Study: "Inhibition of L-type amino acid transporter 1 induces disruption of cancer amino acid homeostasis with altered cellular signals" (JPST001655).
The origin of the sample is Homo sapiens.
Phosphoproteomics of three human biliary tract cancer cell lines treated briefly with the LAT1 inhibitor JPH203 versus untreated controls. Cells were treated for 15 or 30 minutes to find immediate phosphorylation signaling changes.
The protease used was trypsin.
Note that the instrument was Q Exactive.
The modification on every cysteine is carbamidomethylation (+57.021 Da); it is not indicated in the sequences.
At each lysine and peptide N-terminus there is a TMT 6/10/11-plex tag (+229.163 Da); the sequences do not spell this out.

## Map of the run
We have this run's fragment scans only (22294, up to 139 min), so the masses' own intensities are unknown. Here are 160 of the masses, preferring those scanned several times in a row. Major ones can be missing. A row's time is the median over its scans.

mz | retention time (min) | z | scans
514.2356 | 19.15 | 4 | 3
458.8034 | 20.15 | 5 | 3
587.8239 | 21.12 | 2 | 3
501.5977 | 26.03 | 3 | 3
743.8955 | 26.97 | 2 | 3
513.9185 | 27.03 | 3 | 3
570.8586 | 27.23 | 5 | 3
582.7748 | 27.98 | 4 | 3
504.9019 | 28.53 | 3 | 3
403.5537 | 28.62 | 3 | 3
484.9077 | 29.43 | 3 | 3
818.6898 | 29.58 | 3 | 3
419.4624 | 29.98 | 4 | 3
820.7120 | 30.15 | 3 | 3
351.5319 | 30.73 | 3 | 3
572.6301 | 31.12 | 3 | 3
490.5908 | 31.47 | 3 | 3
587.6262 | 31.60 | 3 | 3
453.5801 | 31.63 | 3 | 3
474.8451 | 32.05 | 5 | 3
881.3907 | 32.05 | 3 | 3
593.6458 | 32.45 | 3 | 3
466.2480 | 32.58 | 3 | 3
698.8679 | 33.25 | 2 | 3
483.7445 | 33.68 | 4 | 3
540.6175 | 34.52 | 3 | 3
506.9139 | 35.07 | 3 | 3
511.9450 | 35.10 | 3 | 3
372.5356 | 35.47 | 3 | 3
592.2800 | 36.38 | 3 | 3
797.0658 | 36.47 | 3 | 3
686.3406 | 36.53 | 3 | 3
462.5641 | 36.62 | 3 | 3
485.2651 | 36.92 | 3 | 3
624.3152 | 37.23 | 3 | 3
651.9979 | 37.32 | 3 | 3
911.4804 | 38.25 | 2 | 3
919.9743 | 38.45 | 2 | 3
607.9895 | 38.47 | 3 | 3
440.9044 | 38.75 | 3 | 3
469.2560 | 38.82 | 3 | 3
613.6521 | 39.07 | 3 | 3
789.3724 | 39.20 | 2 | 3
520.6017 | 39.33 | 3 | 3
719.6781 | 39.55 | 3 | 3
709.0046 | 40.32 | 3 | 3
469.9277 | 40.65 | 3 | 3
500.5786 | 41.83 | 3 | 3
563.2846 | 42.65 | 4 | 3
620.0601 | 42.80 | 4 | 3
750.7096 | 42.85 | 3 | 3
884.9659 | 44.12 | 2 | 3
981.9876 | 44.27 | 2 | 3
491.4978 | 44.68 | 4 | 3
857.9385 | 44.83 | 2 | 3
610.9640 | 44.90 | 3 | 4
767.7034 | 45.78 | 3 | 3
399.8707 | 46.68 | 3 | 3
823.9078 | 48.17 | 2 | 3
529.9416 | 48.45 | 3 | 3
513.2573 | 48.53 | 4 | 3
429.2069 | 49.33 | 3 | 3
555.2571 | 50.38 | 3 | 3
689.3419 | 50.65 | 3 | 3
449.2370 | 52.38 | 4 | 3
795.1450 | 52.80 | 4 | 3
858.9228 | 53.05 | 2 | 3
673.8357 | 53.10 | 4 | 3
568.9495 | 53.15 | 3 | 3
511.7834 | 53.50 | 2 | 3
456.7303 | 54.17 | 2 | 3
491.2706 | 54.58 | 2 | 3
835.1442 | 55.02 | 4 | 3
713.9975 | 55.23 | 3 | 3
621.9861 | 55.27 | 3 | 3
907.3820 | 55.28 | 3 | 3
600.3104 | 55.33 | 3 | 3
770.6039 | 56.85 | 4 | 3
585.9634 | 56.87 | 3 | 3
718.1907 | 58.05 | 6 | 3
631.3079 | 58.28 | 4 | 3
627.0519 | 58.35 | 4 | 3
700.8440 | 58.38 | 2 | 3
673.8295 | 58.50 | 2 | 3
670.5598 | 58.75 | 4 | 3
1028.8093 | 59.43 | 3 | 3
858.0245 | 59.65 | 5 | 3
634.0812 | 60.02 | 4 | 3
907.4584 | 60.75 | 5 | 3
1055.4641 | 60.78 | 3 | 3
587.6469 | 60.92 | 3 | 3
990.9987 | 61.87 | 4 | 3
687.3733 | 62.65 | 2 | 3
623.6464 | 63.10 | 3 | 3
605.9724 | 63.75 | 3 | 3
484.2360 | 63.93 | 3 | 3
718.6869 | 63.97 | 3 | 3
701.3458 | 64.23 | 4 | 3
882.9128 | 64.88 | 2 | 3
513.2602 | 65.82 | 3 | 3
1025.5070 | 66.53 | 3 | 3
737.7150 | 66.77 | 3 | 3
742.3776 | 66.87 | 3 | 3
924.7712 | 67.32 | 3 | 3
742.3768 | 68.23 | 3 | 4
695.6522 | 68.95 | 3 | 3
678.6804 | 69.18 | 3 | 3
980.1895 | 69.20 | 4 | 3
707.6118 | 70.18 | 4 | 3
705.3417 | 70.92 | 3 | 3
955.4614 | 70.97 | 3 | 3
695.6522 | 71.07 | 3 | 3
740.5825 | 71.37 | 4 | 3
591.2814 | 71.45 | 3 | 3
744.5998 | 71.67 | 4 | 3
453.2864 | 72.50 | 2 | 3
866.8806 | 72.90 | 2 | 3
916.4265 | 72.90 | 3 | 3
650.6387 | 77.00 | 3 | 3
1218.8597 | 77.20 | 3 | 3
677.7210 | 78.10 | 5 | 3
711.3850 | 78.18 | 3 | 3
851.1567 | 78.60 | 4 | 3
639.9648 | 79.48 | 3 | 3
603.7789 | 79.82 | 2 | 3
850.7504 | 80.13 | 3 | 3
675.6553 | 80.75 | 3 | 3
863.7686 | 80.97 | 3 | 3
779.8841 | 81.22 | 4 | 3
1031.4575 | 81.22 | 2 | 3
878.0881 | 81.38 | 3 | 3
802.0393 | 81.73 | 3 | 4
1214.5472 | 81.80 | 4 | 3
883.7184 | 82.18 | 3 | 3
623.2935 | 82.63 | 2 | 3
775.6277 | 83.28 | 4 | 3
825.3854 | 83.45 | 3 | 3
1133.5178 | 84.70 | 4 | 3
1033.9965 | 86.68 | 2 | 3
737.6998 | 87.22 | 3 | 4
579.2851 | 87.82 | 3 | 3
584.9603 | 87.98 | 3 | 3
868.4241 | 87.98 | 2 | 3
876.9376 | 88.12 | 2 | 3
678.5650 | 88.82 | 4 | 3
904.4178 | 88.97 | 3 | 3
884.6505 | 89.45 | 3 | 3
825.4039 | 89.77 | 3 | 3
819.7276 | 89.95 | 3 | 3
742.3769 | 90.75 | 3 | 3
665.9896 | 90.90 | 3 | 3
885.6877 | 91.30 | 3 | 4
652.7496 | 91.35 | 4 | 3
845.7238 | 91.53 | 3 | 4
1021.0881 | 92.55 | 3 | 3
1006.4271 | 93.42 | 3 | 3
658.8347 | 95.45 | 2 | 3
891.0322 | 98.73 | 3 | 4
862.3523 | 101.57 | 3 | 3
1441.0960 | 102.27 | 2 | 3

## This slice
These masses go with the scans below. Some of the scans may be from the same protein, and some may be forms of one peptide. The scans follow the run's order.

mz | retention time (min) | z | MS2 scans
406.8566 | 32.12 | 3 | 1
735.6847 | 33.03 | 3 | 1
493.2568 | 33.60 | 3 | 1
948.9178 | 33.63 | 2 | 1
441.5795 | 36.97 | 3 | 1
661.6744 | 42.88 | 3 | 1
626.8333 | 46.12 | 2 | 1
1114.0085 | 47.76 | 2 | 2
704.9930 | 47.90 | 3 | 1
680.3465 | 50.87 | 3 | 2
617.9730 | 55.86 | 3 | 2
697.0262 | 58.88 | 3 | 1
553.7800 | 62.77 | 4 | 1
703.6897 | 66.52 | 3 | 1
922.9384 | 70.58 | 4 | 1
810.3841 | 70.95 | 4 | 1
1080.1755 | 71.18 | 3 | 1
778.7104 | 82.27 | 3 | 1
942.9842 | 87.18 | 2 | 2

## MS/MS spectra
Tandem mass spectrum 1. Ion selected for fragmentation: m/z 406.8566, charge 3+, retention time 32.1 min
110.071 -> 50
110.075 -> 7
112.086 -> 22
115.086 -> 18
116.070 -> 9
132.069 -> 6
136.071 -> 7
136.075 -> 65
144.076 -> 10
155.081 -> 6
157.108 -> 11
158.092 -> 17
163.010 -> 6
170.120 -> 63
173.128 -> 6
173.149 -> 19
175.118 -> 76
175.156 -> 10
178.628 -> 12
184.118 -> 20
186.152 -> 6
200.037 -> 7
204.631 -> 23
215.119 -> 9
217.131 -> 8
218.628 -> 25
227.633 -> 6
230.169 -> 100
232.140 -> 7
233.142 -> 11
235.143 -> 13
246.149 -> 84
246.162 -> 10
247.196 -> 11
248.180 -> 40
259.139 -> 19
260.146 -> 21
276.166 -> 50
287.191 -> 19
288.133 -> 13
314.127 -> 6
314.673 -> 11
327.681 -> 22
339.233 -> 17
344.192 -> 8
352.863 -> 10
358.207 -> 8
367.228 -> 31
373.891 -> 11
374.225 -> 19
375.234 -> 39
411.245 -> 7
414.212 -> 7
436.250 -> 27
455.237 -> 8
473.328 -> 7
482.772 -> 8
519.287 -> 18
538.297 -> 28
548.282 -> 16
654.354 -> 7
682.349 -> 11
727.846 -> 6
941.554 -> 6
Rank 1: HS[Phospho]M[Oxidation]YVTR
Chance of being right: 99%
Source protein: Cyclin-dependent kinase-like 5 (CDKL5, O76039)
Fragment matches:
- 110.07: imm H
- 112.09: imm R-NH3
- 136.08: imm Y
- 157.11: y1-H2O+
- 158.09: y1-NH3+
- 175.12: y1+
- 184.12: b1++
- 218.63: b2-H3PO4++
- 230.17: whole tag
- 259.14: y2-NH3+
- 276.17: y2+
- 339.23: a1+
- 358.21: y3-NH3+
- 367.23: b1+
- 375.23: y3+
- 436.25: b2-H3PO4+
- 538.30: y4+

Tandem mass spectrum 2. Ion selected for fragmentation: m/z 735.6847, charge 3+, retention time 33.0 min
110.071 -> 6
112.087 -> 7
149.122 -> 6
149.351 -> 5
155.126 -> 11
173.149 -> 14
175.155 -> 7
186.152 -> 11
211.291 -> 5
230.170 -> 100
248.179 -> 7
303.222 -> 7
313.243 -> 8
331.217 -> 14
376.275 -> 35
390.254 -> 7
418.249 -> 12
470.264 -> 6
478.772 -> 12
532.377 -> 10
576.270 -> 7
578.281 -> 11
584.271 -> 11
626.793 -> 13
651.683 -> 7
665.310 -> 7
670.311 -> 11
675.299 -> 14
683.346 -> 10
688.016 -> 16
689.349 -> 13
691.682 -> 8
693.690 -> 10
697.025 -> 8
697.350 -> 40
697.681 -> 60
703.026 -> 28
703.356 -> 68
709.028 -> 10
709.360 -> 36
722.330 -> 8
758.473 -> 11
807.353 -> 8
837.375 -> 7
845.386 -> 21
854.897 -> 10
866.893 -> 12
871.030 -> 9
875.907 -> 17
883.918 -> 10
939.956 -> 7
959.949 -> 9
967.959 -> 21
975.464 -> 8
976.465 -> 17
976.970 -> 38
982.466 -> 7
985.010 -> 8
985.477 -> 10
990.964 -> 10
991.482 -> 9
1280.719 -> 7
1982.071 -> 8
Rank 1: TSCSGSGERES[Phospho]PERK
Chance of being right: 95%
Source protein: tRNA endonuclease ANKZF1 (ANKZF1, Q9H8Y5)
Fragment matches:
- 112.09: imm R-NH3
- 230.17: whole tag
- 303.22: a1+
- 331.22: b1+
- 376.28: y1+
- 390.25: a2+
- 418.25: b2+
- 478.77: y6-H3PO4++
- 532.38: y2+
- 576.27: b9++
- 578.28: b3+
- 665.31: b4+
- 675.30: b11-H3PO4++
- 703.03: prec-H3PO4+++
- 703.36: prec-H3PO4+++ isotope
- 722.33: b5+
- 758.47: y4+

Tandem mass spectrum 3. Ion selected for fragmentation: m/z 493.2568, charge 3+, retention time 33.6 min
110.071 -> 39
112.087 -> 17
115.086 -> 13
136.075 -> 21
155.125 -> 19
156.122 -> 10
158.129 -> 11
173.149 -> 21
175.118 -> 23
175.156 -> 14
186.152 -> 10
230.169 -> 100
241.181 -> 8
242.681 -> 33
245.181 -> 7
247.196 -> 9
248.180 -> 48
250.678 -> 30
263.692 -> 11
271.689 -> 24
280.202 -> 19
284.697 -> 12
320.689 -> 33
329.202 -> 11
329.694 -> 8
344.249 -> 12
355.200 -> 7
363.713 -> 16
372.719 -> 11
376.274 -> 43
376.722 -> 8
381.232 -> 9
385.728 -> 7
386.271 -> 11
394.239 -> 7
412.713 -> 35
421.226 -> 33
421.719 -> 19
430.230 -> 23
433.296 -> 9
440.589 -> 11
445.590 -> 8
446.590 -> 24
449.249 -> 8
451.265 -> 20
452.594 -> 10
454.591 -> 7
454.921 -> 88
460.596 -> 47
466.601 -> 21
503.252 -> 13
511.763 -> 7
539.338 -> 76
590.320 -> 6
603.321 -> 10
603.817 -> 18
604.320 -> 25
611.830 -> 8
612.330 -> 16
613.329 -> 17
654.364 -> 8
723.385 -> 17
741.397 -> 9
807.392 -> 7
Rank 1: RRDS[Phospho]DYK
Chance of being right: 99%
Source protein: RNA-binding protein 5 (RBM5, P52756)
Fragment matches:
- 112.09: imm R-NH3
- 136.08: imm Y
- 230.17: whole tag
- 271.69: b2++
- 320.69: b3-NH3++
- 329.20: b3++
- 363.71: b4-H3PO4++
- 376.27: y1+
- 386.27: b1+
- 421.23: b5-H3PO4++
- 460.60: prec-H3PO4+++
- 539.34: y2+
- 654.36: y3+
- 723.39: y4-H3PO4+

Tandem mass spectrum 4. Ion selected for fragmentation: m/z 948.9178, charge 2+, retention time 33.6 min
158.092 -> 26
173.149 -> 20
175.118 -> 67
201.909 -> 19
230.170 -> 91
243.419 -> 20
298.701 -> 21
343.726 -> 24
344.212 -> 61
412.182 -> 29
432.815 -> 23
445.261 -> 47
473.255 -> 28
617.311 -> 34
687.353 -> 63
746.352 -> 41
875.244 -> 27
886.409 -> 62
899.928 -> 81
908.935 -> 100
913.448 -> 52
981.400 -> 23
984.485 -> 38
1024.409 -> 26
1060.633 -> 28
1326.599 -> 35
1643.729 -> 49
Rank 1: NEGSES[Phospho]APEGQAQQR
Chance of being right: 99%
Source protein: Y-box-binding protein 1 (YBX1, P67809)
Fragment matches:
- 158.09: y1-NH3+
- 175.12: y1+
- 230.17: whole tag
- 344.21: b1+
- 412.18: internal PEGQ
- 445.26: a2+
- 473.26: b2+
- 617.31: b4+
- 687.35: y6+
- 746.35: b5+
- 886.41: b7-H3PO4+
- 899.93: prec-H3PO4++
- 913.45: y8+
- 984.49: y9+
- 1326.60: y13-H3PO4+

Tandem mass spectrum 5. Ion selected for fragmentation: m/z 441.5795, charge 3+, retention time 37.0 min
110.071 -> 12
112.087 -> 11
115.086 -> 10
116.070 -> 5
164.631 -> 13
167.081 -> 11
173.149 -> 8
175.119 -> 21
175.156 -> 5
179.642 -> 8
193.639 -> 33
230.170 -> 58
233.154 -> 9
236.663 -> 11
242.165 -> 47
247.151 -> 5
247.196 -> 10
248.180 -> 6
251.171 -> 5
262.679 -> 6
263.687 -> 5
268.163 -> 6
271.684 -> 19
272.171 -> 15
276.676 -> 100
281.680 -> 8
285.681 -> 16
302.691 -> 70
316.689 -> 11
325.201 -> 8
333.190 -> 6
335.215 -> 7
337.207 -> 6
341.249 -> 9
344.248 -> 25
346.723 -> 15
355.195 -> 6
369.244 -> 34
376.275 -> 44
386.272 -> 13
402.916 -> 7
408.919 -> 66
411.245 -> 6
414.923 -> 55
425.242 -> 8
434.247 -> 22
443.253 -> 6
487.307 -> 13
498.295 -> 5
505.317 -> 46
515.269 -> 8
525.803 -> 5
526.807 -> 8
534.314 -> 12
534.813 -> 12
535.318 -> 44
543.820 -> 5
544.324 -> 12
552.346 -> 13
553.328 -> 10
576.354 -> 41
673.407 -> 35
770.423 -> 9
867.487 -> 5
Rank 1: RPS[Phospho]PAEK
Chance of being right: 99%
Source protein: Echinoderm microtubule-associated protein-like 4 (EML4, Q9HC35)
Fragment matches:
- 112.09: imm R-NH3
- 193.64: b1++
- 230.17: whole tag
- 242.17: b2++
- 276.68: b3-H3PO4++
- 325.20: b4-H3PO4++
- 337.21: y4++
- 376.28: y1+
- 386.27: b1+
- 408.92: prec-H3PO4+++
- 425.24: b6-H3PO4++
- 487.31: y2-H2O+
- 505.32: y2+
- 552.35: b3-H3PO4+
- 576.35: y3+
- 673.41: y4+

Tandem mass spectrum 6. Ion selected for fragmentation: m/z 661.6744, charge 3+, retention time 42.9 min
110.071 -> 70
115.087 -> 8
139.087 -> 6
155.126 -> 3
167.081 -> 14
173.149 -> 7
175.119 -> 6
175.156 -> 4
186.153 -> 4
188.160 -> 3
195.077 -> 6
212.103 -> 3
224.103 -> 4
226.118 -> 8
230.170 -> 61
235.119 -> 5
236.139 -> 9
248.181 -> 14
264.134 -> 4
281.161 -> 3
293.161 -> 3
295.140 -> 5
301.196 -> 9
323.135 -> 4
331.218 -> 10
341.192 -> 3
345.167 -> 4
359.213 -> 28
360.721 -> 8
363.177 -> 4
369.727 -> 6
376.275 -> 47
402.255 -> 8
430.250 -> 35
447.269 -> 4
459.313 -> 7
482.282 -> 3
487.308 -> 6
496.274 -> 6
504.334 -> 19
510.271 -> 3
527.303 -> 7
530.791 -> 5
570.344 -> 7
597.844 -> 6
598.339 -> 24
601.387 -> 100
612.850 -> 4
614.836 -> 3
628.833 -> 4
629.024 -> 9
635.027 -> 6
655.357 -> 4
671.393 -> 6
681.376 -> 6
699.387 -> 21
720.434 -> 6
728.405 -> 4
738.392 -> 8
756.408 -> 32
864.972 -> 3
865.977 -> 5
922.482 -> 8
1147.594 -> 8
Rank 1: EAPATGPS[Phospho]PQHPQK
Chance of being right: 99%
Source protein: Sharpin (SHARPIN, Q9H0F6)
Fragment matches:
- 110.07: imm H
- 226.12: internal PQ
- 230.17: whole tag
- 235.12: internal HP
- 301.20: y3++
- 331.22: a1+
- 359.21: b1+
- 363.18: internal PQH
- 369.73: y4++
- 376.28: y1+
- 402.26: a2+
- 430.25: b2+
- 482.28: y6++
- 487.31: y2-NH3+
- 504.33: y2+
- 527.30: b3+
- 570.34: a4+
- 598.34: b4+
- 601.39: y3+
- 671.39: a5+
- 681.38: b5-H2O+
- 699.39: b5+
- 720.43: y4-H2O+
- 728.41: y12-H3PO4++
- 738.39: b6-H2O+
- 756.41: b6+
- 922.48: b8-H3PO4+
- 1147.59: b10-H3PO4+

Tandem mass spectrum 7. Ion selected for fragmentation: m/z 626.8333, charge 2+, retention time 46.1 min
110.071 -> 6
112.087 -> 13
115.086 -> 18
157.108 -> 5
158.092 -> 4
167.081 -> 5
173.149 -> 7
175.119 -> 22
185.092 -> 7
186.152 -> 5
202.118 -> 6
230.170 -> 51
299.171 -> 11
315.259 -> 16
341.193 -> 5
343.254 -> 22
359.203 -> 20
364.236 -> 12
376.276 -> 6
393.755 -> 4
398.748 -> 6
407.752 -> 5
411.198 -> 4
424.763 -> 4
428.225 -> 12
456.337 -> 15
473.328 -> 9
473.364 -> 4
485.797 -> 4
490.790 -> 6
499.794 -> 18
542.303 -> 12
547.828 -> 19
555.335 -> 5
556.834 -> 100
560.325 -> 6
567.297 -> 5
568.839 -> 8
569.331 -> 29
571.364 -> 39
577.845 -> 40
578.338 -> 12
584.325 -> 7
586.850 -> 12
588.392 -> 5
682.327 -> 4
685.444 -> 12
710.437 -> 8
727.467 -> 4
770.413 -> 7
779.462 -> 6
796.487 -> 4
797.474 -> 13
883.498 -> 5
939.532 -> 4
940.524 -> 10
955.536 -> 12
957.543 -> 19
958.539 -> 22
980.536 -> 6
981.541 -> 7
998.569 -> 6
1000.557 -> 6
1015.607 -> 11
Rank 1: LLDRS[Phospho]PSR
Chance of being right: 75%
Lower-ranked matches: LLDRSPS[Phospho]R - 20%
The peaks do not settle the modification site.
Source protein: Cyclin-dependent kinase-like 5 (CDKL5, O76039)
Fragment matches (first sequence):
- 112.09: imm R-NH3
- 157.11: y1-H2O+
- 158.09: y1-NH3+
- 175.12: y1+
- 230.17: whole tag
- 315.26: a1+
- 341.19: y3-H2O+
- 343.25: b1+
- 359.20: y3+
- 364.24: b4++
- 398.75: b5-H3PO4++
- 428.23: y4-H3PO4+
- 456.34: b2+
- 490.79: b7-H3PO4++
- 571.36: b3+
- 577.85: prec-H3PO4++
- 584.33: y5-H3PO4+
- 710.44: b4-NH3+
- 727.47: b4+
- 796.49: b5-H3PO4+

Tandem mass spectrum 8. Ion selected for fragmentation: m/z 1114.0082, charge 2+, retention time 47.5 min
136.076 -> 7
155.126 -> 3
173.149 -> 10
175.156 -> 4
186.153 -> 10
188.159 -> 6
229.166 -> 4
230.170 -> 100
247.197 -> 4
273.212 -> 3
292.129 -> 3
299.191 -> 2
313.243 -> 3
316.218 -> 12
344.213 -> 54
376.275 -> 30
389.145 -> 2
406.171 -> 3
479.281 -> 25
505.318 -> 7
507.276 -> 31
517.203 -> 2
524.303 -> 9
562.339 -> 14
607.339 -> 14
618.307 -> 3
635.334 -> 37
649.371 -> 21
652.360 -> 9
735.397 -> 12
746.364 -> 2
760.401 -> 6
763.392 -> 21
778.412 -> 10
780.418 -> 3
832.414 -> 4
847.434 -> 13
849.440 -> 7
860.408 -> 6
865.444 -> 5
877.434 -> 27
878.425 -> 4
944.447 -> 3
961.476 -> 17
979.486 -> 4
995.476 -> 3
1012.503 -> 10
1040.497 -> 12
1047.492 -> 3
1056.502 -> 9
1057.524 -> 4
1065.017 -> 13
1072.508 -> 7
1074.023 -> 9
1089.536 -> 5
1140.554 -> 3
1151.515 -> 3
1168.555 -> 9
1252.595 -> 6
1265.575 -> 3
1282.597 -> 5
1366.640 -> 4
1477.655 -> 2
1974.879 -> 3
Rank 1: NYQQNYQNS[Phospho]ESGEK
Chance of being right: 99%
Source protein: Y-box-binding protein 1 (YBX1, P67809)
Fragment matches:
- 136.08: imm Y
- 230.17: whole tag
- 292.13: internal YQ
- 316.22: a1+
- 344.21: b1+
- 376.28: y1+
- 406.17: internal QNY
- 479.28: a2+
- 505.32: y2+
- 507.28: b2+
- 562.34: y3+
- 607.34: a3+
- 618.31: b3-NH3+
- 635.33: b3+
- 649.37: y4+
- 735.40: a4+
- 746.36: b4-NH3+
- 760.40: y5-H2O+
- 763.39: b4+
- 778.41: y5+
- 847.43: y6-H3PO4+
- 849.44: a5+
- 860.41: b5-NH3+
- 877.43: b5+
- 961.48: y7-H3PO4+
- 1012.50: a6+
- 1040.50: b6+
- 1065.02: prec-H3PO4++
- 1089.54: y8-H3PO4+
- 1140.55: a7+
- 1168.56: b7+
- 1252.60: y9-H3PO4+
- 1265.58: b8-NH3+
- 1282.60: b8+
- 1366.64: y10-H3PO4+

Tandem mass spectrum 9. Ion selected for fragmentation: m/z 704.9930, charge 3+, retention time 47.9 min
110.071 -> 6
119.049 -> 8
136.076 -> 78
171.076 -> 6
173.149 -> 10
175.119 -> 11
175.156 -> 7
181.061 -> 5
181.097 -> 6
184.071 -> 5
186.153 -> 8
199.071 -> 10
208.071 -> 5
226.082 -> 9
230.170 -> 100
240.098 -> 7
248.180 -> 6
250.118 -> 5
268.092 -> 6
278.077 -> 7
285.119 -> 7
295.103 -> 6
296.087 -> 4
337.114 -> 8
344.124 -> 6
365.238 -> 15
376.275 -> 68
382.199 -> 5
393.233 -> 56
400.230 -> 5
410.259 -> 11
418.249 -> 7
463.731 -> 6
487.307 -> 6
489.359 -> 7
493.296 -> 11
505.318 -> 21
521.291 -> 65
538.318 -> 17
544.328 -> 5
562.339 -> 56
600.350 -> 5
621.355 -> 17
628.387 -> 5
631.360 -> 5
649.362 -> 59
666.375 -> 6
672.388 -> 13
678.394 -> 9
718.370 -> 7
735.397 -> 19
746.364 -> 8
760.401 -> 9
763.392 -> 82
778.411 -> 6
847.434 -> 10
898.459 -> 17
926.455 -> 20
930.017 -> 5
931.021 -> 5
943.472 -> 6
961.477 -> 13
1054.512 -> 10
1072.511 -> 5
Against scan 8, this peptide measures about 114.04 Da lighter. The peaks in common include that scan's y1+, y2+, y3+ and y5+. Moved by the same mass: scan 8's b2+ to 393.23 (b1+ here), b3+ to 521.29 (b2+ here), b5+ to 763.39 (b4+ here), b6+ to 926.46 (b5+ here), b7+ to 1054.51 (b6+ here).
Rank 1: YQQNYQNS[Phospho]ESGEK
Chance of being right: 98%
Source protein: Y-box-binding protein 1 (YBX1, P67809)
Fragment matches:
- 136.08: imm Y
- 230.17: whole tag
- 365.24: a1+
- 376.28: y1+
- 393.23: b1+
- 487.31: y2-H2O+
- 493.30: a2+
- 505.32: y2+
- 521.29: b2+
- 544.33: y3-H2O+
- 562.34: y3+
- 621.36: a3+
- 631.36: y4-H2O+
- 735.40: a4+
- 746.36: b4-NH3+
- 760.40: y5-H2O+
- 763.39: b4+
- 778.41: y5+
- 847.43: y6-H3PO4+
- 898.46: a5+
- 926.46: b5+
- 961.48: y7-H3PO4+
- 1054.51: b6+

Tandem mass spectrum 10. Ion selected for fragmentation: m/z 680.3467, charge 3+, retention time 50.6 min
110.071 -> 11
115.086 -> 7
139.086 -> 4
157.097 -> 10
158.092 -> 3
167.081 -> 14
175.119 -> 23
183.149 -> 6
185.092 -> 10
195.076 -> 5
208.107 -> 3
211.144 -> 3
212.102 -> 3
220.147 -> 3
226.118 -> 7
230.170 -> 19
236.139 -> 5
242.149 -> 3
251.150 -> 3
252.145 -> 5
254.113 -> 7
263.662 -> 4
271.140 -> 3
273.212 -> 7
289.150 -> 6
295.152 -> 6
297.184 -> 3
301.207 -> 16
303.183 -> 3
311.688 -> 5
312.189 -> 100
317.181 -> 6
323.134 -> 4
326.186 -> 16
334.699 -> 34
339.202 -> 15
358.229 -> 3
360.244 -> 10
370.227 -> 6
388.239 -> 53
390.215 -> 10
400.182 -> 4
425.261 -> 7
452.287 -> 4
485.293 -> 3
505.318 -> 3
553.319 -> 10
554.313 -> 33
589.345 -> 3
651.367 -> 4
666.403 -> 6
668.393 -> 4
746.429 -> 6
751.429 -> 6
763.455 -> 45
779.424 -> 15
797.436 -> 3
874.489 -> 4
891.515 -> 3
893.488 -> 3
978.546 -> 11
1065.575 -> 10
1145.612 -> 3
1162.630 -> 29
Rank 1: ASPS[Phospho]PQPSSQPLQIHR
Chance of being right: 99%
Source protein: Echinoderm microtubule-associated protein-like 4 (EML4, Q9HC35)
Fragment matches:
- 110.07: imm H
- 157.10: internal SP-CO
- 158.09: y1-NH3+
- 167.08: internal SP-H2O
- 175.12: y1+
- 183.15: internal PL-CO
- 185.09: internal SP
- 211.14: internal PL
- 226.12: internal PQ
- 230.17: whole tag
- 242.15: internal LQ
- 251.15: internal IH
- 273.21: a1+
- 295.15: y2-NH3+
- 301.21: b1+
- 339.20: internal QPL
- 360.24: a2+
- 370.23: b2-H2O+
- 388.24: b2+
- 400.18: internal QPSS
- 425.26: y3+
- 452.29: internal PLQI
- 485.29: b3+
- 553.32: y4+
- 554.31: b4-H3PO4+
- 589.35: internal PLQIH
- 651.37: b5-H3PO4+
- 666.40: y5+
- 746.43: y6-NH3+
- 763.46: y6+
- 779.42: b6-H3PO4+
- 874.49: y7-NH3+
- 891.52: y7+
- 978.55: y8+
- 1065.58: y9+
- 1145.61: y10-NH3+
- 1162.63: y10+

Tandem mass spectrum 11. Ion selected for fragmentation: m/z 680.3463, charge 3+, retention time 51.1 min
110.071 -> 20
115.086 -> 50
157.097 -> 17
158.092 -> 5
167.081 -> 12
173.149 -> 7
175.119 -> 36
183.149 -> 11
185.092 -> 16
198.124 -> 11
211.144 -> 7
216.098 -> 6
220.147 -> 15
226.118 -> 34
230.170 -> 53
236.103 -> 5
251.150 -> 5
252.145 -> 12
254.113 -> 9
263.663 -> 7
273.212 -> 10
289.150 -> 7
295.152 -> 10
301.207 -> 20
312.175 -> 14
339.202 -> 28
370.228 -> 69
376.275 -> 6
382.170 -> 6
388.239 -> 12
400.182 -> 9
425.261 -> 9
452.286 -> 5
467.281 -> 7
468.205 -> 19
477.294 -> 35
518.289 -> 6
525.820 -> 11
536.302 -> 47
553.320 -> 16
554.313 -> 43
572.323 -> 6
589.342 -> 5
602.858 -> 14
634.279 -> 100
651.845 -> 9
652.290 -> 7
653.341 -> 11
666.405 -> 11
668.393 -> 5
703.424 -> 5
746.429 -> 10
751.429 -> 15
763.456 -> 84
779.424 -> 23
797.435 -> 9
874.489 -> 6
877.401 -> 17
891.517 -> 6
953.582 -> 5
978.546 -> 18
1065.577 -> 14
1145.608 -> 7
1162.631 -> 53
Same precursor as scan 10. A modification may sit on another residue here, which would move the fragments between the two sites. The peaks in common include that scan's y3+, y4+, y5+, y6+, y7+, y8+, y9+ and y10+.
Rank 1: AS[Phospho]PSPQPSSQPLQIHR
Chance of being right: 95%
Source protein: Echinoderm microtubule-associated protein-like 4 (EML4, Q9HC35)
Fragment matches:
- 110.07: imm H
- 157.10: internal PS-CO
- 158.09: y1-NH3+
- 167.08: internal PS-H2O
- 175.12: y1+
- 183.15: internal PL-CO
- 185.09: internal PS
- 198.12: internal PQ-CO
- 211.14: internal PL
- 216.10: internal SQ
- 226.12: internal PQ
- 230.17: whole tag
- 251.15: internal IH
- 273.21: a1+
- 295.15: y2-NH3+
- 301.21: b1+
- 312.18: y2+
- 339.20: internal QPL
- 370.23: b2-H3PO4+
- 400.18: internal QPSS
- 425.26: y3+
- 452.29: internal PLQI
- 467.28: b3-H3PO4+
- 468.21: b2+
- 553.32: y4+
- 554.31: b4-H3PO4+
- 589.34: internal PLQIH
- 634.28: b4-H2O+
- 652.29: b4+
- 666.41: y5+
- 746.43: y6-NH3+
- 763.46: y6+
- 779.42: b6-H3PO4+
- 874.49: y7-NH3+
- 877.40: b6+
- 891.52: y7+
- 978.55: y8+
- 1065.58: y9+
- 1145.61: y10-NH3+
- 1162.63: y10+

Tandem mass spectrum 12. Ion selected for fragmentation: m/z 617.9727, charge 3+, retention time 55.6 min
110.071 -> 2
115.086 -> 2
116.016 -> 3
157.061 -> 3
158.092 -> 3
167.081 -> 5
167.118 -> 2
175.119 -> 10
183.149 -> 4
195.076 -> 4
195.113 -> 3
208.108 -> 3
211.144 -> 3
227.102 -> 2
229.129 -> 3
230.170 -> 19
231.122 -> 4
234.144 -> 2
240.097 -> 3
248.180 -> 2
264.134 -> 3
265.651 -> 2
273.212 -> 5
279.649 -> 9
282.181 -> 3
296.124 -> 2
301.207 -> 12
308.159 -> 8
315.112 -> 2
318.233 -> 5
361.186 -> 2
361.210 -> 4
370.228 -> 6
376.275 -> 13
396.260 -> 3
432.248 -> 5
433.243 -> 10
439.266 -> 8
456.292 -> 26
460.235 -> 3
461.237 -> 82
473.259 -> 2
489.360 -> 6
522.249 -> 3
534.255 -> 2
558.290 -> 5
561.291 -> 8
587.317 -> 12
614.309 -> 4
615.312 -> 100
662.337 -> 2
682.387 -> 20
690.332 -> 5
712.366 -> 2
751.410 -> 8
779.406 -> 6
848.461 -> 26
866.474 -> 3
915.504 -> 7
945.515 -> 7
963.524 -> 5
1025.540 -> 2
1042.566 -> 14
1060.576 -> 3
Rank 1: ACPGPPPPS[Phospho]PEPLAR
Chance of being right: 99%
Source protein: Bcl-2-like protein 12 (BCL2L12, Q9HB09)
Fragment matches:
- 158.09: y1-NH3+
- 167.12: internal PP-CO
- 175.12: y1+
- 183.15: internal PL-CO
- 195.11: internal PP
- 211.14: internal PL
- 227.10: internal PE
- 229.13: y2-NH3+
- 230.17: whole tag
- 273.21: a1+
- 282.18: internal PLA
- 301.21: b1+
- 315.11: internal CPG
- 433.24: a2+
- 439.27: y4-NH3+
- 456.29: y4+
- 461.24: b2+
- 473.26: y9-H3PO4++
- 522.25: y9++
- 558.29: b3+
- 587.32: a4+
- 615.31: b4+
- 682.39: y6+
- 712.37: b5+
- 751.41: y7-H3PO4+
- 848.46: y8-H3PO4+
- 945.52: y9-H3PO4+
- 1042.57: y10-H3PO4+

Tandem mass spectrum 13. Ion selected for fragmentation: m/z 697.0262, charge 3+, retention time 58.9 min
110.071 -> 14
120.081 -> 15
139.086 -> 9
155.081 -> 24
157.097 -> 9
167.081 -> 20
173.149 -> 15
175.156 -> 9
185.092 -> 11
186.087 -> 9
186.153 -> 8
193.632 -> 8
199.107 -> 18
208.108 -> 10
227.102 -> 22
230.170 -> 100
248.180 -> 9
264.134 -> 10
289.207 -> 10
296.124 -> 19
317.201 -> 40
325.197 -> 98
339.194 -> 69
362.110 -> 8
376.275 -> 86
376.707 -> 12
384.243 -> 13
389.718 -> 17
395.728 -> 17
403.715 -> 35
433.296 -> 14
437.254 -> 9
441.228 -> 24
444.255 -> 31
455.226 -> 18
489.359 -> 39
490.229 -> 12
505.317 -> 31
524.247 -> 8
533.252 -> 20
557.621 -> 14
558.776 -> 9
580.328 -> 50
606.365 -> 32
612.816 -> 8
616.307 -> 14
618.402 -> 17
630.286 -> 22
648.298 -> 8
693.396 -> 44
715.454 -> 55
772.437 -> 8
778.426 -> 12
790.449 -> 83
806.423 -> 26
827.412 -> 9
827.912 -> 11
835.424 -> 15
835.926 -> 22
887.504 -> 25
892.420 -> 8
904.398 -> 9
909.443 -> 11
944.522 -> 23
Rank 1: SPPS[Phospho]PELQGPPSTEK
Chance of being right: 99%
Source protein: Bcl-2-like protein 12 (BCL2L12, Q9HB09)
Fragment matches:
- 230.17: whole tag
- 289.21: a1+
- 317.20: b1+
- 362.11: internal PPS[Phospho]
- 376.28: y1+
- 395.73: y5++
- 444.26: y6++
- 505.32: y2+
- 580.33: b4-H3PO4+
- 606.37: y3+
- 693.40: y4+
- 772.44: y5-H2O+
- 790.45: y5+
- 806.42: b6-H3PO4+
- 887.50: y6+
- 904.40: b6+
- 944.52: y7+

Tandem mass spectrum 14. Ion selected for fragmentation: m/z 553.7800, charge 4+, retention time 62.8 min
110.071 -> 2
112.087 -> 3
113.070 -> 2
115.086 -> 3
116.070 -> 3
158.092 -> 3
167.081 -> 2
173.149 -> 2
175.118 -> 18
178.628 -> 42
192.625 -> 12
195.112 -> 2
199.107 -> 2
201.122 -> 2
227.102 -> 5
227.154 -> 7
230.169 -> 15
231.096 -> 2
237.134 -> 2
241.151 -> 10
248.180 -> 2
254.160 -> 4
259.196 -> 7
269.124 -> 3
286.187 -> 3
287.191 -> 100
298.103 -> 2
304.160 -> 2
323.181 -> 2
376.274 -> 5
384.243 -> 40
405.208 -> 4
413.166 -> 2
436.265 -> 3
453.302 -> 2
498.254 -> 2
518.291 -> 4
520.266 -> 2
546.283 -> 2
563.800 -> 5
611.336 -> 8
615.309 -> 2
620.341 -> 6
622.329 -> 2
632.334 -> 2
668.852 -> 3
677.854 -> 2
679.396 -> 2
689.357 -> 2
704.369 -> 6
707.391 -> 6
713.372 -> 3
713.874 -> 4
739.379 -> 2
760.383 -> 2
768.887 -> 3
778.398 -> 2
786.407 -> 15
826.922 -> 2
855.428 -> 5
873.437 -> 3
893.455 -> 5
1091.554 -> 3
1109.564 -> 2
Rank 1: GPPPEADLPRS[Phospho]PGNLTER
Chance of being right: 99%
Source protein: Sharpin (SHARPIN, Q9H0F6)
Fragment matches:
- 112.09: imm R-NH3
- 158.09: y1-NH3+
- 175.12: y1+
- 195.11: internal PP
- 199.11: internal PE-CO
- 227.10: internal PE
- 230.17: whole tag
- 231.10: internal TE
- 254.16: internal PR
- 259.20: a1+
- 269.12: internal PGN
- 287.19: b1+
- 304.16: y2+
- 384.24: b2+
- 405.21: y3+
- 413.17: internal PEAD
- 453.30: a3+
- 518.29: y4+
- 611.34: y11-H3PO4++
- 615.31: y5-NH3+
- 632.33: y5+
- 668.85: y12-H3PO4++
- 679.40: a5+
- 689.36: y6+
- 704.37: y13-H3PO4++
- 707.39: b5+
- 768.89: y14-H3PO4++
- 786.41: y7+
- 855.43: y8-H3PO4+
- 893.46: b7+

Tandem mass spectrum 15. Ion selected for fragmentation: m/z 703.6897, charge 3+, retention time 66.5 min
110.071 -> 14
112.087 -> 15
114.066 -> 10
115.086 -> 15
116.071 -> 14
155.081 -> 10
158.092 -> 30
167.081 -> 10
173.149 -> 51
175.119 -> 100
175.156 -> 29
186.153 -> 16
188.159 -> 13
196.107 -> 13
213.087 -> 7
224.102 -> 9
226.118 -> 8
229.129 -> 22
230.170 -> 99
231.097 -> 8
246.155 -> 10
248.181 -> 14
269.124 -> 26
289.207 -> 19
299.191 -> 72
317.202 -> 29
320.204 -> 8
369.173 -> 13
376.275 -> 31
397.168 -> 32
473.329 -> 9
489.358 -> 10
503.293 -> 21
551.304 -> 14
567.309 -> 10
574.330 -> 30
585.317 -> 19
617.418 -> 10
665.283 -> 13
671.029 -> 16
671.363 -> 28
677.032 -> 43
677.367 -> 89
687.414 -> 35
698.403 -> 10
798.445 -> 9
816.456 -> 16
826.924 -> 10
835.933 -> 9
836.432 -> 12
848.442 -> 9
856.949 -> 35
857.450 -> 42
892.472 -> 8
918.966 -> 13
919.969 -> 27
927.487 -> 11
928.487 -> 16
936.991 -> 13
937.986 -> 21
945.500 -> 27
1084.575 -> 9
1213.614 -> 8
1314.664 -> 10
Rank 1: S[Phospho]PGNLTEREELAGSLAR
Chance of being right: 99%
Source protein: Sharpin (SHARPIN, Q9H0F6)
Fragment matches:
- 112.09: imm R-NH3
- 158.09: y1-NH3+
- 175.12: y1+
- 229.13: y2-NH3+
- 230.17: whole tag
- 246.16: y2+
- 269.12: internal PGN
- 369.17: a1+
- 397.17: b1+
- 503.29: y5+
- 551.30: y10++
- 567.31: b4-H3PO4+
- 574.33: y6+
- 665.28: b4+
- 671.03: prec-H3PO4+++
- 671.36: prec-H3PO4+++ isotope
- 687.41: y7+
- 798.45: y8-H2O+
- 816.46: y8+
- 826.92: b14-H3PO4++
- 848.44: y16-NH3++
- 856.95: y16++
- 857.45: y16++ isotope
- 927.49: y9-H2O+
- 945.50: y9+
- 1084.58: y10-NH3+
- 1213.61: y11-NH3+
- 1314.66: y12-NH3+

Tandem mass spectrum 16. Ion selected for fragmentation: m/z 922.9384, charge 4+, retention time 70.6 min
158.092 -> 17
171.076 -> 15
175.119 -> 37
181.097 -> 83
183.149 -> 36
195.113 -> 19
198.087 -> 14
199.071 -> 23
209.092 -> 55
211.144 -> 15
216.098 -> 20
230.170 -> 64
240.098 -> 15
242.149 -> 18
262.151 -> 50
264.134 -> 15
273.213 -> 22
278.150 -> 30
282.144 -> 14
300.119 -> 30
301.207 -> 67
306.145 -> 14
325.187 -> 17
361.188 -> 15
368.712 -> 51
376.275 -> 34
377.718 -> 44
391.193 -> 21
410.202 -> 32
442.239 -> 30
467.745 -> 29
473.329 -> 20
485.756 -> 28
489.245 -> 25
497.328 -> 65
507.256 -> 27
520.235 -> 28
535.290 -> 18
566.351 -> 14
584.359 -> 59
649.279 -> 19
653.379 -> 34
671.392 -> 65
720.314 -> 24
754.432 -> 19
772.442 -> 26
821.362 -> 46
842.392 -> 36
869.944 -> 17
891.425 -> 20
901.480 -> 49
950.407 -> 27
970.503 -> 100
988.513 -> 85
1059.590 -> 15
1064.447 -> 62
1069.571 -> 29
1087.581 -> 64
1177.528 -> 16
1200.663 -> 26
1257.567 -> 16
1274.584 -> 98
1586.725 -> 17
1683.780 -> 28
Rank 1: APVSSTESVIQSNT[Phospho]PTPPPSQPLNETAEEESR
Chance of being right: 45%
Lower-ranked matches: APVSSTESVIQSNTPT[Phospho]PPPSQPLNETAEEESR - 30%; APVSSTESVIQS[Phospho]NTPTPPPSQPLNETAEEESR - 20%
The peaks do not settle the modification site.
Source protein: Echinoderm microtubule-associated protein-like 4 (EML4, Q9HC35)
Fragment matches (first sequence):
- 158.09: y1-NH3+
- 175.12: y1+
- 183.15: internal PL-CO
- 195.11: internal PP
- 198.09: internal QS-H2O
- 211.14: internal PL
- 216.10: internal QS
- 230.17: whole tag
- 242.15: internal IQ
- 262.15: y2+
- 264.13: internal PPS-H2O
- 273.21: a1+
- 282.14: internal PPS
- 301.21: b1+
- 325.19: internal PLN
- 391.19: y3+
- 410.20: internal PPSQ
- 497.33: b3+
- 507.26: internal PPPSQ
- 520.24: y4+
- 566.35: b4-H2O+
- 584.36: b4+
- 649.28: y5+
- 653.38: b5-H2O+
- 671.39: b5+
- 720.31: y6+
- 754.43: b6-H2O+
- 772.44: b6+
- 821.36: y7+
- 842.39: y15++
- 901.48: b7+
- 950.41: y8+
- 970.50: b8-H2O+
- 988.51: b8+
- 1059.59: a9+
- 1064.45: y9+
- 1069.57: b9-H2O+
- 1087.58: b9+
- 1177.53: y10+
- 1200.66: b10+
- 1257.57: y11-NH3+
- 1274.58: y11+
- 1586.73: y14+
- 1683.78: y15+

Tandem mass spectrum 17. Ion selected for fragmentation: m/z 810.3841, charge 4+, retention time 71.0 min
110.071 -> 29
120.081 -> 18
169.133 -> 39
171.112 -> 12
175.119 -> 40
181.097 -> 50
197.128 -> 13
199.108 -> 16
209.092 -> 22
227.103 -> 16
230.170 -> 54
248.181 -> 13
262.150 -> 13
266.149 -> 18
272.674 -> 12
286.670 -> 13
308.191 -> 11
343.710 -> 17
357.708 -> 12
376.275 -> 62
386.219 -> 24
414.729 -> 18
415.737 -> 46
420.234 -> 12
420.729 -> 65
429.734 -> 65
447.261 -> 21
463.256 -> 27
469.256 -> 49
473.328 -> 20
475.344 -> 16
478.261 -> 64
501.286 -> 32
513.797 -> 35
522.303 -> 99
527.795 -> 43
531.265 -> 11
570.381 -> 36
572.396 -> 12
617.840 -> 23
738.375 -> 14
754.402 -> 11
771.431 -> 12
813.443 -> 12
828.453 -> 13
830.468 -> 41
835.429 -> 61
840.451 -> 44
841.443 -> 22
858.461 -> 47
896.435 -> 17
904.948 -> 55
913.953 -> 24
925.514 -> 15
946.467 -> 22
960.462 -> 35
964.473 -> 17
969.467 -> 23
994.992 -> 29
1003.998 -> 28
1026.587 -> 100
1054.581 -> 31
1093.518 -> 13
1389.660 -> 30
Rank 1: RGEAAGSPVPT[Phospho]PPRS[Phospho]PAQEEPTDFLSR
Chance of being right: 99%
Source protein: Bcl-2-like protein 12 (BCL2L12, Q9HB09)
Fragment matches:
- 120.08: imm F
- 169.13: internal PV-CO
- 171.11: internal PT-CO
- 175.12: y1+
- 181.10: internal PT-H2O
- 197.13: internal PV
- 199.11: internal PT
- 209.09: internal EP-H2O
- 227.10: internal EP
- 230.17: whole tag
- 262.15: y2+
- 286.67: b3++
- 357.71: b5++
- 386.22: b6++
- 420.73: b7-H2O++
- 429.73: b7++
- 469.26: b8-H2O++
- 478.26: b8++
- 522.30: y4+
- 527.80: b9++
- 617.84: b11-H3PO4++
- 738.38: y6+
- 754.40: b6-NH3+
- 771.43: b6+
- 830.47: a7+
- 835.43: y7+
- 840.45: b7-H2O+
- 841.44: b7-NH3+
- 858.46: b7+
- 904.95: y16-H3PO4++
- 946.47: y8-H2O+
- 964.47: y8+
- 1026.59: a9+
- 1054.58: b9+
- 1093.52: y9+
- 1389.66: y12+

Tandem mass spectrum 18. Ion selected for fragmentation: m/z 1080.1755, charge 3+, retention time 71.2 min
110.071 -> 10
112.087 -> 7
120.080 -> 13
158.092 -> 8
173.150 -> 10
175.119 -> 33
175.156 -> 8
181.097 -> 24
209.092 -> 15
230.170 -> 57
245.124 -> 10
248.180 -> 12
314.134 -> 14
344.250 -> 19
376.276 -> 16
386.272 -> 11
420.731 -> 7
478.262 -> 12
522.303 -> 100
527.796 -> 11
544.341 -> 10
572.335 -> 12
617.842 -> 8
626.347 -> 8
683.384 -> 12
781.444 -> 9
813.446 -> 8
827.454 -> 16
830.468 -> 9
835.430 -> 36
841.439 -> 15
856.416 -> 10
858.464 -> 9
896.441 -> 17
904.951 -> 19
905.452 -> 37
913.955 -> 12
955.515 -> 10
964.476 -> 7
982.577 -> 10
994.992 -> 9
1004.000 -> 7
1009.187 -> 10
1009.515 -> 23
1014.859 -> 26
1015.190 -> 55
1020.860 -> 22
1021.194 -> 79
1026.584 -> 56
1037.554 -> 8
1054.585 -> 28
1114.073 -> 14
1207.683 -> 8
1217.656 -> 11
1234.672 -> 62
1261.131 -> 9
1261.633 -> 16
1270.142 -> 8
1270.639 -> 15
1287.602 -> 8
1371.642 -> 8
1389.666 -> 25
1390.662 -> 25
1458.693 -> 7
Same neutral mass as scan 17, in a different charge state and at about the same time. The peaks in common include that scan's b8++, b9+, b9++, y1+, y4+, y7+, y8+ and y12+.
Rank 1: RGEAAGSPVPT[Phospho]PPRS[Phospho]PAQEEPTDFLSR
Chance of being right: 99%
Source protein: Bcl-2-like protein 12 (BCL2L12, Q9HB09)
Fragment matches:
- 112.09: imm R-NH3
- 120.08: imm F
- 158.09: y1-NH3+
- 175.12: y1+
- 230.17: whole tag
- 245.12: y2-NH3+
- 314.13: internal PTD
- 386.27: b1+
- 420.73: b7-H2O++
- 478.26: b8++
- 522.30: y4+
- 527.80: b9++
- 544.34: a3+
- 572.34: b3+
- 617.84: b11-H3PO4++
- 626.35: b4-NH3+
- 830.47: a7+
- 835.43: y7+
- 841.44: b7-NH3+
- 856.42: y15-H3PO4++
- 858.46: b7+
- 904.95: y16-H3PO4++
- 905.45: y16-H3PO4++ isotope
- 955.52: b8+
- 964.48: y8+
- 1026.58: a9+
- 1037.55: b9-NH3+
- 1054.59: b9+
- 1234.67: b11-H3PO4+
- 1389.67: y12+
- 1390.66: y12+ isotope
- 1458.69: y13-H3PO4+

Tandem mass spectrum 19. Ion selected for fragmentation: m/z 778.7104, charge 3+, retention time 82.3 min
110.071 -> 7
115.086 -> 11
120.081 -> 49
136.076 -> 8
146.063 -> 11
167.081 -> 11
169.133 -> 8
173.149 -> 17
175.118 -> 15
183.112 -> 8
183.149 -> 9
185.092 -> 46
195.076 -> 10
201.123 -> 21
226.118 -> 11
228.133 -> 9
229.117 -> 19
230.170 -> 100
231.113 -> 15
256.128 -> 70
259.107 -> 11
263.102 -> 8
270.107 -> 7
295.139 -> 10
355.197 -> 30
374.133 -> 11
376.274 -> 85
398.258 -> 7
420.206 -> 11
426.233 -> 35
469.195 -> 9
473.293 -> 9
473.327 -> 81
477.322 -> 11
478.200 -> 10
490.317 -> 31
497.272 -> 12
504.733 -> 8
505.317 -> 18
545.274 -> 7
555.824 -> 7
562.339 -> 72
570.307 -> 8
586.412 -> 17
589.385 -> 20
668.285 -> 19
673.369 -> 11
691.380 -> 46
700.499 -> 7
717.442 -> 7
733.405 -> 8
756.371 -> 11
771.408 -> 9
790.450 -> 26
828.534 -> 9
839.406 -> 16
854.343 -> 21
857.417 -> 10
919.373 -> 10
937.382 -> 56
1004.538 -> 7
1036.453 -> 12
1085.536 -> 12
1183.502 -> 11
Rank 1: S[Phospho]VGDGETVEFDVVEGEK
Chance of being right: 99%
Source protein: Y-box-binding protein 1 (YBX1, P67809) (or a close relative)
Fragment matches:
- 120.08: imm F
- 230.17: whole tag
- 376.27: y1+
- 398.26: b2-H3PO4+
- 505.32: y2+
- 562.34: y3+
- 570.31: b4-H3PO4+
- 668.29: b4+
- 673.37: y4-H2O+
- 691.38: y4+
- 756.37: b6-H3PO4+
- 790.45: y5+
- 854.34: b6+
- 857.42: b7-H3PO4+
- 937.38: b7-H2O+
- 1004.54: y7+
- 1036.45: b8-H2O+
- 1085.54: b9-H3PO4+
- 1183.50: b9+

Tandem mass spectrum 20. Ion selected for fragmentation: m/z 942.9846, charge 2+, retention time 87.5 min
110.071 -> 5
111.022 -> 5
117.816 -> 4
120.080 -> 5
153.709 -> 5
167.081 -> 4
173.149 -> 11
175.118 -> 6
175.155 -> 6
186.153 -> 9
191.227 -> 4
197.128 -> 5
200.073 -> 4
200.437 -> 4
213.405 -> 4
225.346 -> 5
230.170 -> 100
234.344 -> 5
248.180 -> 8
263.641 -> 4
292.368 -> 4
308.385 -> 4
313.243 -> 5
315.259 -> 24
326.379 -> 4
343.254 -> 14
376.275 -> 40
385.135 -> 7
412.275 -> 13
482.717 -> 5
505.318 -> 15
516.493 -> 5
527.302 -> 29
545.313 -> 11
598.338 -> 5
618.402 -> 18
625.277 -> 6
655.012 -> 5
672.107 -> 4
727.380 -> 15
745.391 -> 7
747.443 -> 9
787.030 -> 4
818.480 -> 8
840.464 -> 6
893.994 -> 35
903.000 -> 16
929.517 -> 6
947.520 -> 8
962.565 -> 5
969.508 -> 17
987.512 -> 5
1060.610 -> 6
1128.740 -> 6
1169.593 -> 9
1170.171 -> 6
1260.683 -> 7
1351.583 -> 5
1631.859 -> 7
Rank 1: IS[Phospho]DAELEAELEK
Chance of being right: 99%
Source protein: Charged multivesicular body protein 7 (CHMP7, Q8WUX9)
Fragment matches:
- 230.17: whole tag
- 315.26: a1+
- 343.25: b1+
- 376.28: y1+
- 412.28: b2-H3PO4+
- 505.32: y2+
- 527.30: b3-H3PO4+
- 598.34: b4-H3PO4+
- 618.40: y3+
- 625.28: b3+
- 727.38: b5-H3PO4+
- 747.44: y4+
- 818.48: y5+
- 840.46: b6-H3PO4+
- 893.99: prec-H3PO4++
- 929.52: y6-H2O+
- 947.52: y6+
- 969.51: b7-H3PO4+
- 1060.61: y7+
- 1169.59: b9-H3PO4+
- 1260.68: y9+

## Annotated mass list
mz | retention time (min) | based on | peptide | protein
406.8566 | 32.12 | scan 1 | HS[Phospho]M[Oxidation]YVTR | CDKL5
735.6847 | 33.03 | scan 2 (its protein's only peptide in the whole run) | TSCSGSGERES[Phospho]PERK | ANKZF1 (rests on one peptide)
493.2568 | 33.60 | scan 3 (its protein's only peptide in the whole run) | RRDS[Phospho]DYK | RBM5 (rests on one peptide)
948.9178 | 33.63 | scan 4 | NEGSES[Phospho]APEGQAQQR | YBX1
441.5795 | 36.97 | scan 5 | RPS[Phospho]PAEK | EML4
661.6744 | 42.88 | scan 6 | EAPATGPS[Phospho]PQHPQK | SHARPIN
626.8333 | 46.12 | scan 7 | LLDRS[Phospho]PSR (site uncertain) | CDKL5
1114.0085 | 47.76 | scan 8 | NYQQNYQNS[Phospho]ESGEK | YBX1
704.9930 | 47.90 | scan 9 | YQQNYQNS[Phospho]ESGEK | YBX1
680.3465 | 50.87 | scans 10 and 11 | ASPS[Phospho]PQPSSQPLQIHR | EML4
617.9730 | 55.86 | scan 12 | ACPGPPPPS[Phospho]PEPLAR | BCL2L12
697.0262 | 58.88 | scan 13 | SPPS[Phospho]PELQGPPSTEK | BCL2L12
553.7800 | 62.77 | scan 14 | GPPPEADLPRS[Phospho]PGNLTER | SHARPIN
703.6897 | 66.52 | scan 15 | S[Phospho]PGNLTEREELAGSLAR | SHARPIN
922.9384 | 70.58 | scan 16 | APVSSTESVIQSNT[Phospho]PTPPPSQPLNETAEEESR (site uncertain) | EML4
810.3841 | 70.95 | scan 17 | RGEAAGSPVPT[Phospho]PPRS[Phospho]PAQEEPTDFLSR | BCL2L12
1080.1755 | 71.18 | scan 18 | RGEAAGSPVPT[Phospho]PPRS[Phospho]PAQEEPTDFLSR | BCL2L12
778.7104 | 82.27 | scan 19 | S[Phospho]VGDGETVEFDVVEGEK | YBX1 (or a close relative)
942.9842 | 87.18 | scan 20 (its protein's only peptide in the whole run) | IS[Phospho]DAELEAELEK | CHMP7 (rests on one peptide)

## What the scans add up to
- Scans 1 and 7: 2 peptides of Cyclin-dependent kinase-like 5 (CDKL5, O76039). These scans cover residues 302-309 and 611-617 of its 960 residues.
- Scans 4, 8, 9 and 19: 4 peptides of Y-box-binding protein 1 (YBX1, P67809). These scans cover residues 102-118 and 157-185 of its 324 residues. 1 of the peptides could also come from a close relative.
- Scans 5, 10, 11 and 16: 3 peptides of Echinoderm microtubule-associated protein-like 4 (EML4, Q9HC35). These scans cover residues 143-158, 174-180 and 884-915 of its 981 residues.
- Scans 6, 14 and 15: 3 peptides of Sharpin (SHARPIN, Q9H0F6). These scans cover residues 155-181 and 305-318 of its 387 residues.
- Scans 12, 13, 17 and 18: 3 peptides of Bcl-2-like protein 12 (BCL2L12, Q9HB09). These scans cover residues 23-49, 108-122 and 181-195 of its 250 residues.